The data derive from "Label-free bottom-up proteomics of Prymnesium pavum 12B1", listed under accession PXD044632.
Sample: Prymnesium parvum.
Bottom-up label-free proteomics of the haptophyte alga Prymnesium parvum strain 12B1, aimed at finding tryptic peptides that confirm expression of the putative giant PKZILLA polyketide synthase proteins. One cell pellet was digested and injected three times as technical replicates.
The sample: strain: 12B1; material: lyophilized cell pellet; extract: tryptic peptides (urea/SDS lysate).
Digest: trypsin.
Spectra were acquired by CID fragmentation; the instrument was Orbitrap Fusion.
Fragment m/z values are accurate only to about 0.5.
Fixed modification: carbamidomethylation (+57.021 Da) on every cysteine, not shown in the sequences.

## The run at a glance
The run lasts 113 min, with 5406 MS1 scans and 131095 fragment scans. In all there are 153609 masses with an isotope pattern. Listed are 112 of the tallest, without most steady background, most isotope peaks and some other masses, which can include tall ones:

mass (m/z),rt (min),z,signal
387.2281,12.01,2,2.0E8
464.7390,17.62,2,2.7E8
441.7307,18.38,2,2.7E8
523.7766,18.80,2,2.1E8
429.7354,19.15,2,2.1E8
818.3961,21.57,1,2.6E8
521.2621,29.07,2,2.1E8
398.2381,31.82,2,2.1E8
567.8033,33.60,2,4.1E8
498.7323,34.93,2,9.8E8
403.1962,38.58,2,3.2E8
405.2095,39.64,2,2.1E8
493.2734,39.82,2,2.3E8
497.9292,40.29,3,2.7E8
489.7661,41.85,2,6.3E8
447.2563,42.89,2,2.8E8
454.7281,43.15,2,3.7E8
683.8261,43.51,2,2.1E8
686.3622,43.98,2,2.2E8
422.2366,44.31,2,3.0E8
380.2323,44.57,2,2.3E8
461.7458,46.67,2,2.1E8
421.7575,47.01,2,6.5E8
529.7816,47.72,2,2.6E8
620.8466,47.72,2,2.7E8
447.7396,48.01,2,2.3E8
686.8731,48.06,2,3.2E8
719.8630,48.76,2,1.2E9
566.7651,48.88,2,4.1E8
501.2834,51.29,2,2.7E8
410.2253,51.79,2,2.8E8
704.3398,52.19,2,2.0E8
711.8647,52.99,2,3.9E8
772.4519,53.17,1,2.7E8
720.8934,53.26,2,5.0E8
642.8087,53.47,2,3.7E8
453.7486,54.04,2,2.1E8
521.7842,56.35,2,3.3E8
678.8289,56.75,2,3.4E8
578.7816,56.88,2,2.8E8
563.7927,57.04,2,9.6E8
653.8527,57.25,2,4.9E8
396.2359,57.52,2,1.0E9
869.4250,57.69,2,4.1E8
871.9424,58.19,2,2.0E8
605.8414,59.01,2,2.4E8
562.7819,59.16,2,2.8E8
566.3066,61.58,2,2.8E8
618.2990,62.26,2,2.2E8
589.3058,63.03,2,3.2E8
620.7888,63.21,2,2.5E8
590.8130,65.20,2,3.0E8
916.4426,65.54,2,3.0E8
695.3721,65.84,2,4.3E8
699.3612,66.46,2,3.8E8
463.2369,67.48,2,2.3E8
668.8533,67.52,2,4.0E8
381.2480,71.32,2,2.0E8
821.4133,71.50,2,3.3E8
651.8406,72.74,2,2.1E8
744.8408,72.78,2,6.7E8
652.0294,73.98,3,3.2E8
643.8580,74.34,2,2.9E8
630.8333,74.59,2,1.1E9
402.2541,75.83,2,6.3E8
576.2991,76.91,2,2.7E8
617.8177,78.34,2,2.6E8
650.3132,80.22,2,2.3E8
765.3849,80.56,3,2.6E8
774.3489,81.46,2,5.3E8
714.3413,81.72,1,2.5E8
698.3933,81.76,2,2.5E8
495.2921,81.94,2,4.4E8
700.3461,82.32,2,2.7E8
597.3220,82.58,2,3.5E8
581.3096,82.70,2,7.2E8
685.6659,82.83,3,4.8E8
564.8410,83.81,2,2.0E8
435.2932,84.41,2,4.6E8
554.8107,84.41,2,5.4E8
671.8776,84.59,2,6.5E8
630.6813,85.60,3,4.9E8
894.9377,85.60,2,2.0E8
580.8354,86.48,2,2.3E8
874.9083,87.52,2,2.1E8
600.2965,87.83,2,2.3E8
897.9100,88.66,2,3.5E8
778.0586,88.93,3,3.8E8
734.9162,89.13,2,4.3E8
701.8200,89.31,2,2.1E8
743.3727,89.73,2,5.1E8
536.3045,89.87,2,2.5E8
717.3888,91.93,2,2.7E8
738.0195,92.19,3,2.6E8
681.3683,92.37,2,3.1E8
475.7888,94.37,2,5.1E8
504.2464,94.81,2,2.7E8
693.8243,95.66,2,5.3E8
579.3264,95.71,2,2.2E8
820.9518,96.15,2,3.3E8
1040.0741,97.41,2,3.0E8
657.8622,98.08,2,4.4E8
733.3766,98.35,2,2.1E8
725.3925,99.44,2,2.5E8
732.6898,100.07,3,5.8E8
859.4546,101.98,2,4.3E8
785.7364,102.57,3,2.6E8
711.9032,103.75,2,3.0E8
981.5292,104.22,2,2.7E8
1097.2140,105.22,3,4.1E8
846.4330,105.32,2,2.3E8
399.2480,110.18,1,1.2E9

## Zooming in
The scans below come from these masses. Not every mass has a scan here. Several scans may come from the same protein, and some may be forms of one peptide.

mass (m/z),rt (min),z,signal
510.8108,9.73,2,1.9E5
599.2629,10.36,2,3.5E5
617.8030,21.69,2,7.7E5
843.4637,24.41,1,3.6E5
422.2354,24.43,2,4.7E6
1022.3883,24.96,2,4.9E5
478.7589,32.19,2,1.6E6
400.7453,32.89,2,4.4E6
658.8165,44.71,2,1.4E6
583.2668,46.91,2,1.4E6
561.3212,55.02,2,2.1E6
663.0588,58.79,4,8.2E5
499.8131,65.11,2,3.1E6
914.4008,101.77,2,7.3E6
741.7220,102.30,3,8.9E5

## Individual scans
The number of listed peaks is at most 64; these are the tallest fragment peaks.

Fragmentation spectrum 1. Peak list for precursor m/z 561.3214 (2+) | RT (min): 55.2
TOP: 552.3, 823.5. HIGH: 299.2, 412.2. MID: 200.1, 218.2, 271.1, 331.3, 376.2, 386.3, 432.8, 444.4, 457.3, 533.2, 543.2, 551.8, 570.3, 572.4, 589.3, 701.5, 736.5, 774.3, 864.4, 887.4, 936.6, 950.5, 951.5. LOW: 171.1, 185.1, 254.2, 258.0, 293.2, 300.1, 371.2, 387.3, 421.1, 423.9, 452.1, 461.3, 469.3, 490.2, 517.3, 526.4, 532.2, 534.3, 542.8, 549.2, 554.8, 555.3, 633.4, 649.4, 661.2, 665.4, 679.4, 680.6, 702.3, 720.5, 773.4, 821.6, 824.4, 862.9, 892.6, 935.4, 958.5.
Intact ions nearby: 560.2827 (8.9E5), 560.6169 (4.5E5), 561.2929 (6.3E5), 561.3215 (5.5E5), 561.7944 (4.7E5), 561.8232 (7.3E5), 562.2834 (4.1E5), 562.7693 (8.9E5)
Marked peaks: b3 at 200.1, a4 or y3-H2O at 271.1, b4 at 299.2, y4 at 386.3, y4 iso1 at 387.3, y9^2+ at 412.2, y5 at 457.3, y6 at 570.3, b8 at 665.4, b9 at 736.5, y9 at 823.5, y9 iso1 at 824.4
Peptide call: AGAVPGVLAPGGR, probability 0.75; else none of these, probability 0.25
Protein: Uncharacterized protein (AB1Y20_010746, A0AB34ITN7), if the peptide is right

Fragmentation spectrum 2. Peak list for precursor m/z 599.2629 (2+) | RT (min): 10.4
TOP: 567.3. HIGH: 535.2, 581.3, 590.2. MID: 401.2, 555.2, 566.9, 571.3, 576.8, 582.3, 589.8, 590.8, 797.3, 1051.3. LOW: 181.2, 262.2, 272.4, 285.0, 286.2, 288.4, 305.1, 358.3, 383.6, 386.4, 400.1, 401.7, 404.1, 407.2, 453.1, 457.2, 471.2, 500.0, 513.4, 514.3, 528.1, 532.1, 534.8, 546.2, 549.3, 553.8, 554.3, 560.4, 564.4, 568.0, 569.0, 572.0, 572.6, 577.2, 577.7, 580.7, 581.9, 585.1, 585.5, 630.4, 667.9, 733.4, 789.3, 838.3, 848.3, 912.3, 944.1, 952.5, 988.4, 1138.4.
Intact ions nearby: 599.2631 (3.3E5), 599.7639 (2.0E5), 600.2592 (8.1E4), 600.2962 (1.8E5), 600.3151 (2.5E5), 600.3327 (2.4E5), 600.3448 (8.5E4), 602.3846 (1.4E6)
Marked peaks: b3 at 401.2, b5-H2O at 567.3, b5 at 585.1, parent-H2O^2+ at 590.2, y7 at 797.3, b9 at 1051.3
Peptide call: REDLAGM[+15.9949]M[+15.9949]DK, probability 0.98
Protein: Saposin B-type domain-containing protein (AB1Y20_013267, A0AB34IMY7)

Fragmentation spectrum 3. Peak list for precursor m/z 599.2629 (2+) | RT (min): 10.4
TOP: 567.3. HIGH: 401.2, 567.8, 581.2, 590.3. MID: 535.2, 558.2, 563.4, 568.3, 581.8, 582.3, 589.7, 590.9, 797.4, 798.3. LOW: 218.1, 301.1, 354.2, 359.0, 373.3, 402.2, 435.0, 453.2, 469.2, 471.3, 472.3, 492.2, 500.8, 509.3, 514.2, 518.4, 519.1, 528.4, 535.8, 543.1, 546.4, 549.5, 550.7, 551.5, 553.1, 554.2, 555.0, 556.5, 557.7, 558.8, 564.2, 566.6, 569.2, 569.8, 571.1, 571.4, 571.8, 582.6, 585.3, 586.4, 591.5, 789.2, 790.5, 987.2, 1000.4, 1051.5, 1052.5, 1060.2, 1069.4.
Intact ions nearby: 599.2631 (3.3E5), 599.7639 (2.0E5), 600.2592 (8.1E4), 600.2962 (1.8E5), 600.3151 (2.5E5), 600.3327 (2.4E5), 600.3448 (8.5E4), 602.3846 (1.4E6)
Same precursor as scan 2 and at about the same time. Recurring here: scan 2's b3, b5, b9 and y7.
Marked peaks: b3 at 401.2, b3 iso1 at 402.2, b4 at 514.2, b5-H2O at 567.3, b5 at 585.3, parent-H2O^2+ at 590.3, y7 at 797.4, b9 at 1051.5, b9 iso1 at 1052.5
Peptide call: REDLAGM[+15.9949]M[+15.9949]DK, probability 0.95
Protein: Saposin B-type domain-containing protein (AB1Y20_013267, A0AB34IMY7)

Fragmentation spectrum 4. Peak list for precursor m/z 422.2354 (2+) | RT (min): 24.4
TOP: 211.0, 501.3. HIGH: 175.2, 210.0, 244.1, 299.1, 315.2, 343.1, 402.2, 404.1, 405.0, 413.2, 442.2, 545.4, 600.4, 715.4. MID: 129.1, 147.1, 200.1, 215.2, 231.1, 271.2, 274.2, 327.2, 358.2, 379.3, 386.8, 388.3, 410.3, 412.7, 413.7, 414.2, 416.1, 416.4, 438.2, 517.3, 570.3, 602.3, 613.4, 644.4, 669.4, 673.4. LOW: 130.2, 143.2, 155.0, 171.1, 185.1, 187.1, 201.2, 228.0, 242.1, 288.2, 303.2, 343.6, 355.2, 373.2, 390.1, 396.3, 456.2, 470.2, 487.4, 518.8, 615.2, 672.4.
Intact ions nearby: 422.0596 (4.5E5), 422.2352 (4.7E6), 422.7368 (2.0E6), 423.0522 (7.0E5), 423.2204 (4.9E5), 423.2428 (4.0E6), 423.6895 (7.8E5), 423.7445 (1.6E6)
Marked peaks: b2 at 129.1, y1 at 175.2, b3 at 244.1, y2 at 274.2, b4 at 343.1, y6^2+ at 358.2, y3 at 402.2, parent-H2O^2+ at 413.2, b5 at 442.2, y4 at 501.3, b6 at 570.3, y5 at 600.4, b7 at 669.4, y6 at 715.4
Peptide call: AGDVVQVR, probability 0.99
Protein: RNA helicase (AB1Y20_002376, A0AB34JBI8)

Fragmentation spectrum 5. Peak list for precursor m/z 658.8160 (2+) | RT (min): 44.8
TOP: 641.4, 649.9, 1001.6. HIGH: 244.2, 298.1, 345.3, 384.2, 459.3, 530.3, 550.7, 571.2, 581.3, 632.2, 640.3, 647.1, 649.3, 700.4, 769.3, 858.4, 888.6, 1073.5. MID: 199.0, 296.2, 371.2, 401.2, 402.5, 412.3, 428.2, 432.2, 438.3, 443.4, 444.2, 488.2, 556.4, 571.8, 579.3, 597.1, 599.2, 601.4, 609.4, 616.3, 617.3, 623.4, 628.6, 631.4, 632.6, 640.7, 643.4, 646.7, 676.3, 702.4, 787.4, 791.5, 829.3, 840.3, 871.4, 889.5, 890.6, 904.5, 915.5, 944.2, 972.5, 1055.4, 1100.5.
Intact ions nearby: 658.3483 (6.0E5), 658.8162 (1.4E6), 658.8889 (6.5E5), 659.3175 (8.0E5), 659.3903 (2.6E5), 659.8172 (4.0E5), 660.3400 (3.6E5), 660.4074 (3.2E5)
Marked peaks: b2-H2O at 199.0, y2 at 244.2, b3-H2O at 298.1, y3 at 345.3, y4-H2O at 384.2, y4 at 402.5, y5 at 459.3, b5 at 488.2, y6 at 530.3, y12^2+ at 550.7, b6-H2O at 599.2, y13^2+ at 601.4, b6 at 617.3, y7 at 643.4, parent-H2O^2+ at 649.9, y8 at 700.4, b8-H2O at 769.3, b8 at 787.4, y9 at 829.3, b9-H2O at 840.3, b9 at 858.4, b10 at 915.5, b11 at 972.5, y11 at 1001.6, b12 at 1073.5, y12 at 1100.5
Peptide call: DTVGDEGLAGGTPK, probability 0.99
Protein: Uncharacterized protein (AB1Y20_019421, A0AB34JUE8)

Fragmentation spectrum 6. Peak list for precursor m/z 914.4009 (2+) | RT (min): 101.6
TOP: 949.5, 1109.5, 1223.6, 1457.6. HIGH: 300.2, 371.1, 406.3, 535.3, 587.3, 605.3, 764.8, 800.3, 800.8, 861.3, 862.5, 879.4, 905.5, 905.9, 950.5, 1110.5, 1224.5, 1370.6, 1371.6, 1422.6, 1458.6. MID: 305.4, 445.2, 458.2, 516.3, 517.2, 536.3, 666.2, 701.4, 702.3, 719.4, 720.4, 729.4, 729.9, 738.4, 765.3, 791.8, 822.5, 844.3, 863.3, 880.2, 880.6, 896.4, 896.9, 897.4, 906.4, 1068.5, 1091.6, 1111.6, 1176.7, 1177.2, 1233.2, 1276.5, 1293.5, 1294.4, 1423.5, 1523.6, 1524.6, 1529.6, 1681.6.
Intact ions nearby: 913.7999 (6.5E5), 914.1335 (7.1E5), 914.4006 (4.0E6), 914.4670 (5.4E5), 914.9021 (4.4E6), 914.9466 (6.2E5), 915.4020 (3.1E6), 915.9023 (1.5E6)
Marked peaks: b3 at 300.2, y3 at 305.4, b4 at 371.1, y4 at 406.3, b5 at 458.2, y5 at 535.3, y5 iso1 at 536.3, b6-H2O at 587.3, b6 at 605.3, y6 at 666.2, b7-H2O at 701.4, b7 at 719.4, y12^2+ at 729.4, y13^2+ at 764.8, y14^2+ at 800.8, b8-H2O at 861.3, b8 at 879.4, b8 iso1 at 880.2, parent-H2O^2+ at 905.5, y8 at 949.5, y8 iso1 at 950.5, y9-H2O at 1091.6, y9 at 1109.5, y9 iso1 at 1110.5, y10 at 1223.6, y10 iso1 at 1224.5, b11-NH3 at 1276.5, b11 at 1293.5, y11 at 1370.6, y11 iso1 at 1371.6, b12 at 1422.6, b12 iso1 at 1423.5, y12 at 1457.6, y12 iso1 at 1458.6, b13 at 1523.6, b13 iso1 at 1524.6, b15 at 1681.6
Peptide call: DLAASFNCPWMETSAK, probability 0.99
Protein: Uncharacterized protein (AB1Y20_005137, A0AB34J6E0)

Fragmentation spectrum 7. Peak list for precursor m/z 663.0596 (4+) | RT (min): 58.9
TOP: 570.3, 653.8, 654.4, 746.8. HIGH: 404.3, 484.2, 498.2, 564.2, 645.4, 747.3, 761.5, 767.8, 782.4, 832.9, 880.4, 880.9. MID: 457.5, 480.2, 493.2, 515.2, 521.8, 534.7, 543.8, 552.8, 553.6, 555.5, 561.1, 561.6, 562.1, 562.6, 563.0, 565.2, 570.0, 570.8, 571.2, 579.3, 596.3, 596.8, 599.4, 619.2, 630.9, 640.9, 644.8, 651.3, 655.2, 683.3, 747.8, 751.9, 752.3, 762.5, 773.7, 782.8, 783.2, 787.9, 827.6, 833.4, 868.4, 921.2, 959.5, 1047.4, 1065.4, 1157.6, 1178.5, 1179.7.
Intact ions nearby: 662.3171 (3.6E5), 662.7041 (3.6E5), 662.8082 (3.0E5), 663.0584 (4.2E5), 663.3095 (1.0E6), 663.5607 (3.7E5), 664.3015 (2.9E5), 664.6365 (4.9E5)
Marked peaks: b5-NH3 or y13^3+ at 498.2, b5 at 515.2, b13-H2O^2+ at 570.3, b13^2+ or y16^3+ at 579.3, y11^2+ at 596.3, y12^2+ at 653.8, b7 at 683.3, y13^2+ at 746.8, b8-H2O at 752.3, y14^2+ at 782.4, b9 at 827.6, y15^2+ at 832.9, y7 at 833.4, y16^2+ at 868.4, b13 at 1157.6
Peptide call: QTTPSPASGSATAWDSSPSAEALHHR, probability 0.99
Protein: RNA helicase (AB1Y20_002376, A0AB34JBI8)

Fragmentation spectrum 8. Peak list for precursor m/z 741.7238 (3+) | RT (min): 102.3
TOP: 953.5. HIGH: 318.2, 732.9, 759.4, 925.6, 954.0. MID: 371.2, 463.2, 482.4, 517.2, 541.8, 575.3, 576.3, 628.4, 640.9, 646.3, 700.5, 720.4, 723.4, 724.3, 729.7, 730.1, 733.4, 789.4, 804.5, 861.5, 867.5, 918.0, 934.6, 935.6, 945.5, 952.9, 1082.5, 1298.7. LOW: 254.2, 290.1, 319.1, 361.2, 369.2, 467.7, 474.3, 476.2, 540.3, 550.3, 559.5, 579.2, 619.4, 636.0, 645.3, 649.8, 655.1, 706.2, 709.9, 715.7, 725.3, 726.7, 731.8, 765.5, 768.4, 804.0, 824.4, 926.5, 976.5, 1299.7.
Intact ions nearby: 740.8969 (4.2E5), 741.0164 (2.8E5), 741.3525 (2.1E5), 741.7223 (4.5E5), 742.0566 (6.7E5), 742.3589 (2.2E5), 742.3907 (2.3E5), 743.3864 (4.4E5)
Marked peaks: y3 at 361.2, y8^2+ at 463.2, b10^2+ at 541.8, b6 at 646.3, b12^2+ at 649.8, y6 at 700.5, y13^2+ at 732.9, b7 at 759.4, y14^2+ at 789.4, b16^2+ at 867.5, y8 at 925.6, y8 iso1 at 926.5, y17^2+ at 945.5, b12 at 1298.7, b12 iso1 at 1299.7
Peptide call: TTMPSQIPLLSEPQPIESVR, probability 0.90
Protein: RNA helicase (AB1Y20_002376, A0AB34JBI8)

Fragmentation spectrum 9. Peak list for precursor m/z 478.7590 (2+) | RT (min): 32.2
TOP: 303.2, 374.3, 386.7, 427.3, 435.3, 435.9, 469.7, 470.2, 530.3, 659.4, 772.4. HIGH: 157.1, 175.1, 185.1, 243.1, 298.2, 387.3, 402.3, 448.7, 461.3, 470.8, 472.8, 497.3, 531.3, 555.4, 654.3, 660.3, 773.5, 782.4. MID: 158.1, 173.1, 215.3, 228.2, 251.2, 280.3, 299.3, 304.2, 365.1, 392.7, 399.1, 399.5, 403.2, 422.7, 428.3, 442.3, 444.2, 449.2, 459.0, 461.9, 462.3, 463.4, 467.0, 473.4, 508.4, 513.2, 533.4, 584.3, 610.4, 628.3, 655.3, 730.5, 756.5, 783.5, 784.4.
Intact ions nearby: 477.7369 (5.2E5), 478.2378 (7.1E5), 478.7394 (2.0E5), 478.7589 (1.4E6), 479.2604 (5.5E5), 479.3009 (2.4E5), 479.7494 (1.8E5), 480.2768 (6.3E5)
Marked peaks: a2 or y1-H2O at 157.1, y1 at 175.1, b2 at 185.1, b3-H2O at 280.3, b3 at 298.2, y2 at 303.2, y6^2+ at 386.7, y3 at 402.3, y3 iso1 at 403.2, b4 at 427.3, b4 iso1 at 428.3, y7^2+ at 435.3, parent-H2O^2+ at 469.7, y4 at 530.3, y4 iso1 at 531.3, b5 at 555.4, b6 at 654.3, b6 iso1 at 655.3, y5 at 659.4, y5 iso1 at 660.3, y6 at 772.4, y6 iso1 at 773.5, b7 at 782.4, b7 iso1 at 783.5
Peptide call: SPLEQVQR, probability 0.99
Protein: Saposin B-type domain-containing protein (AB1Y20_013267, A0AB34IMY7)

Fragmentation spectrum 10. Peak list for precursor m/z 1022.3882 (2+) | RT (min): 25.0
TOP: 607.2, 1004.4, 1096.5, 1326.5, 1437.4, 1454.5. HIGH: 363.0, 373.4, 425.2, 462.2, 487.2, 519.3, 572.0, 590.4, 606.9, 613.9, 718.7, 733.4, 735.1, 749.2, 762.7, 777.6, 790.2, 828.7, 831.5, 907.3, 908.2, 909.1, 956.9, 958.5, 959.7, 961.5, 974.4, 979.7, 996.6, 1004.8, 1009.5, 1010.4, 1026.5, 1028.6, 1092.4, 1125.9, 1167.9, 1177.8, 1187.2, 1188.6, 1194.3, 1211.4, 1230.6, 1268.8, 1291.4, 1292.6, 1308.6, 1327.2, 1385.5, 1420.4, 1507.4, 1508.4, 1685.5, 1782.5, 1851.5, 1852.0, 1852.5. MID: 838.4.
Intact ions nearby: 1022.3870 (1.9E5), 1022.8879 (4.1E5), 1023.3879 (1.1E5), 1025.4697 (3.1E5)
Marked peaks: b4 at 519.3, b5-H2O at 572.0, b5 at 590.4, y5 at 607.2, y6 at 735.1, y7-H2O at 831.5, y15^2+ at 907.3, y16^2+ at 956.9, y8 at 1009.5, y9 at 1096.5, y10 at 1211.4, b11-H2O at 1291.4, b11-H2O iso1 at 1292.6, y11 at 1326.5, b12-NH3 at 1420.4, b12 at 1437.4, y12 at 1454.5, b13-NH3 or y13-H2O at 1507.4, y14 at 1685.5, b15 at 1782.5
Peptide call: MVQCAQDDSCNQSEESR, probability 0.99
Protein: RNA helicase (AB1Y20_002376, A0AB34JBI8)

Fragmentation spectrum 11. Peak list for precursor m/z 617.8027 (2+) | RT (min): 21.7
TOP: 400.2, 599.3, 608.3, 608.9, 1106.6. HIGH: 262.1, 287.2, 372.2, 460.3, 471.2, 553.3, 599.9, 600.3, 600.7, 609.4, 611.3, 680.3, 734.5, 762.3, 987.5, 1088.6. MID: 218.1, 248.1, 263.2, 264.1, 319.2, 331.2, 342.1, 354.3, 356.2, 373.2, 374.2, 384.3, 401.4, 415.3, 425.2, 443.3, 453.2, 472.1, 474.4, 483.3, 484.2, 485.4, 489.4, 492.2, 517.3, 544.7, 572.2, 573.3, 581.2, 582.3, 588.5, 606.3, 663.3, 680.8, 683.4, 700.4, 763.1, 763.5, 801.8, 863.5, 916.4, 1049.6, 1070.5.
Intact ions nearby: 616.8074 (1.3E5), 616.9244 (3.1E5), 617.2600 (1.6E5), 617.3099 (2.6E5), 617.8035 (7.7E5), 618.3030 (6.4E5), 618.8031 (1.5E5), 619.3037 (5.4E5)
Marked peaks: y2 at 248.1, y3 at 319.2, b3-H2O at 354.3, b3 at 372.2, b4-H2O at 483.3, y5-H2O at 517.3, y6 at 606.3, parent-H2O^2+ at 608.9, b5-H2O at 611.3, b6-NH3 at 683.4, b6 at 700.4, y7 at 734.5, y8 at 863.5, b8 at 916.4, b9 at 987.5, y9 at 1049.6, b10-H2O at 1070.5, b10 at 1088.6, y10 at 1106.6
Peptide call: KGWEQASEATK, probability 0.99
Protein: Uncharacterized protein (AB1Y20_010746, A0AB34ITN7)

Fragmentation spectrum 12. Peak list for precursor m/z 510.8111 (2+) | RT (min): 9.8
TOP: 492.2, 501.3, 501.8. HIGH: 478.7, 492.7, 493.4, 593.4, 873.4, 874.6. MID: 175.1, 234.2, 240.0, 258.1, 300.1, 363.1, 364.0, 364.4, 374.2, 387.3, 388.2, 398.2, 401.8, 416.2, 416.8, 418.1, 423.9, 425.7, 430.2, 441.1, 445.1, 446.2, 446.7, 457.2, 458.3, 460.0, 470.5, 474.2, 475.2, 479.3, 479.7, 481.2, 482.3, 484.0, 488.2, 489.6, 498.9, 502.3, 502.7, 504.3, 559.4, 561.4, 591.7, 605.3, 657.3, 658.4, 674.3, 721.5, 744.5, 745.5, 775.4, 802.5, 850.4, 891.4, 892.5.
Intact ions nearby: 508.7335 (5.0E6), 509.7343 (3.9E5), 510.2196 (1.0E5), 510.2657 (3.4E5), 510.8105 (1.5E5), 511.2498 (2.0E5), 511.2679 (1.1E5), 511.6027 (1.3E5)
Marked peaks: y1 at 175.1, b3 at 363.1, b4-NH3 at 445.1, y4 at 446.2, parent-H2O^2+ at 501.8, y5 at 559.4, b6-NH3 at 657.3, b6 at 674.3, y8 at 873.4
Peptide call: FKSVLVATR, probability 0.90; else AVEKPLHVK, probability 0.05
The fragments do not clearly separate these candidates.
Protein: AP2/ERF domain-containing protein (AB1Y20_011244, A0AB34INR5)

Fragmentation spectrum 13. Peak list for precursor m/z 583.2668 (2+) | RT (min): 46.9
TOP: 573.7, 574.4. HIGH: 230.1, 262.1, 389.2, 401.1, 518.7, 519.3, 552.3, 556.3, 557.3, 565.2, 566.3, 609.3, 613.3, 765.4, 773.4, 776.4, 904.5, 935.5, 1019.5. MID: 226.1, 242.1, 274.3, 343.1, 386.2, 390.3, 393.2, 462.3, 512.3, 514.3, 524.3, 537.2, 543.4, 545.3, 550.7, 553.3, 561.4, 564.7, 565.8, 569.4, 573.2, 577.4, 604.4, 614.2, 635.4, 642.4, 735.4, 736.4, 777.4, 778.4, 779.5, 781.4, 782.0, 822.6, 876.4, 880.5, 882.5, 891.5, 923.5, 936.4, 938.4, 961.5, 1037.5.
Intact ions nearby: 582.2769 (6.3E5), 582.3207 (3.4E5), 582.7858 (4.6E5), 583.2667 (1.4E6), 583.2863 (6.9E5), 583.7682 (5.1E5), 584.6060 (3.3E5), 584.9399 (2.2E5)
Compared with scan 2, this peptide measures about 31.99 Da lighter. The peaks in common include scan 2's b3. Moved by the same mass: that scan's b9 to 1019.5, y7 to 765.4.
Marked peaks: y2 at 262.1, y3 at 393.2, b3 at 401.1, b4 at 514.3, y4 at 524.3, parent-H2O^2+ at 574.4, y6-NH3 at 635.4, b6 at 642.4, y7 at 765.4, b7 at 773.4, a8 at 876.4, y8 at 880.5, b8 at 904.5, b9 at 1019.5
Peptide call: REDLAGMMDK, probability 0.99
Protein: Saposin B-type domain-containing protein (AB1Y20_013267, A0AB34IMY7)

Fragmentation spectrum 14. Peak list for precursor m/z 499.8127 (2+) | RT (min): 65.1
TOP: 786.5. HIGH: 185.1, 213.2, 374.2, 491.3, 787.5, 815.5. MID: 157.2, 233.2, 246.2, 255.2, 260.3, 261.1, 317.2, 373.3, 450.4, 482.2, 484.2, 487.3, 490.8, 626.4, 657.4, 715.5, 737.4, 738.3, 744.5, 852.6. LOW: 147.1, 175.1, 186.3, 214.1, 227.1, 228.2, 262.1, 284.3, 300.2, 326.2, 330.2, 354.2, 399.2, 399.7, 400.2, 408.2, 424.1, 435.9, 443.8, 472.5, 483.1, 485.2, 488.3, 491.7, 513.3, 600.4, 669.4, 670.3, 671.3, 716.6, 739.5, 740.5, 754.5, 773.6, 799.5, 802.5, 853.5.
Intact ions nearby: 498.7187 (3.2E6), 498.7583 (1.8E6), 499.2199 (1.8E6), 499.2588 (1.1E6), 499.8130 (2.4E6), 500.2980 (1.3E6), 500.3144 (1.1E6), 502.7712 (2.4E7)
Marked peaks: y1 at 147.1, a2 at 185.1, b2 at 213.2, y2 at 260.3, b3 at 284.3, y3 at 373.3, b4 at 399.2, y5 at 600.4, b6 at 626.4, y6 at 715.5, y6 iso1 at 716.6, y7 at 786.5, y7 iso1 at 787.5, b8 at 852.6, b8 iso1 at 853.5
Peptide call: LVADQVLIK, probability 0.99
Protein: RNA helicase (AB1Y20_002376, A0AB34JBI8)

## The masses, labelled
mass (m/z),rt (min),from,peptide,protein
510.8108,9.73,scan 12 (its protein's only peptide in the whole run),FKSVLVATR,AP2/ERF domain-containing protein (A0AB34INR5) (rests on one peptide)
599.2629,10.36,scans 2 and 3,REDLAGM[+15.9949]M[+15.9949]DK,Saposin B-type domain-containing protein (A0AB34IMY7)
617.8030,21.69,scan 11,KGWEQASEATK,Uncharacterized protein (A0AB34ITN7)
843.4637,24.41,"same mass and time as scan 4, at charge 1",AGDVVQVR,RNA helicase (A0AB34JBI8)
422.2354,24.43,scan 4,AGDVVQVR,RNA helicase (A0AB34JBI8)
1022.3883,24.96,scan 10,MVQCAQDDSCNQSEESR,RNA helicase (A0AB34JBI8)
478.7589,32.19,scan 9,SPLEQVQR,Saposin B-type domain-containing protein (A0AB34IMY7)
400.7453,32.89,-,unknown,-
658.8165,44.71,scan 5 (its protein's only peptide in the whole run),DTVGDEGLAGGTPK,Uncharacterized protein (A0AB34JUE8) (rests on one peptide)
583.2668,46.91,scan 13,REDLAGMMDK,Saposin B-type domain-containing protein (A0AB34IMY7)
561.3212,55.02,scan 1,AGAVPGVLAPGGR (uncertain),"Uncharacterized protein (A0AB34ITN7), if the peptide is right"
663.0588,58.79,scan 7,QTTPSPASGSATAWDSSPSAEALHHR,RNA helicase (A0AB34JBI8)
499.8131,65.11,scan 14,LVADQVLIK,RNA helicase (A0AB34JBI8)
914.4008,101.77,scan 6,DLAASFNCPWMETSAK,Uncharacterized protein (A0AB34J6E0)
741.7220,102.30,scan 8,TTMPSQIPLLSEPQPIESVR,RNA helicase (A0AB34JBI8)

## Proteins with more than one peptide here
- Scans 2, 3, 9 and 13: 2 peptides of Saposin B-type domain-containing protein (AB1Y20_013267, A0AB34IMY7). These scans cover residues 177-184 and 238-247 of its 277 residues.
- Scans 4, 7, 8, 10 and 14: 5 peptides of RNA helicase (AB1Y20_002376, A0AB34JBI8). These scans cover residues 23-48, 231-239, 298-305, 915-931 and 1136-1155 of its 1274 residues.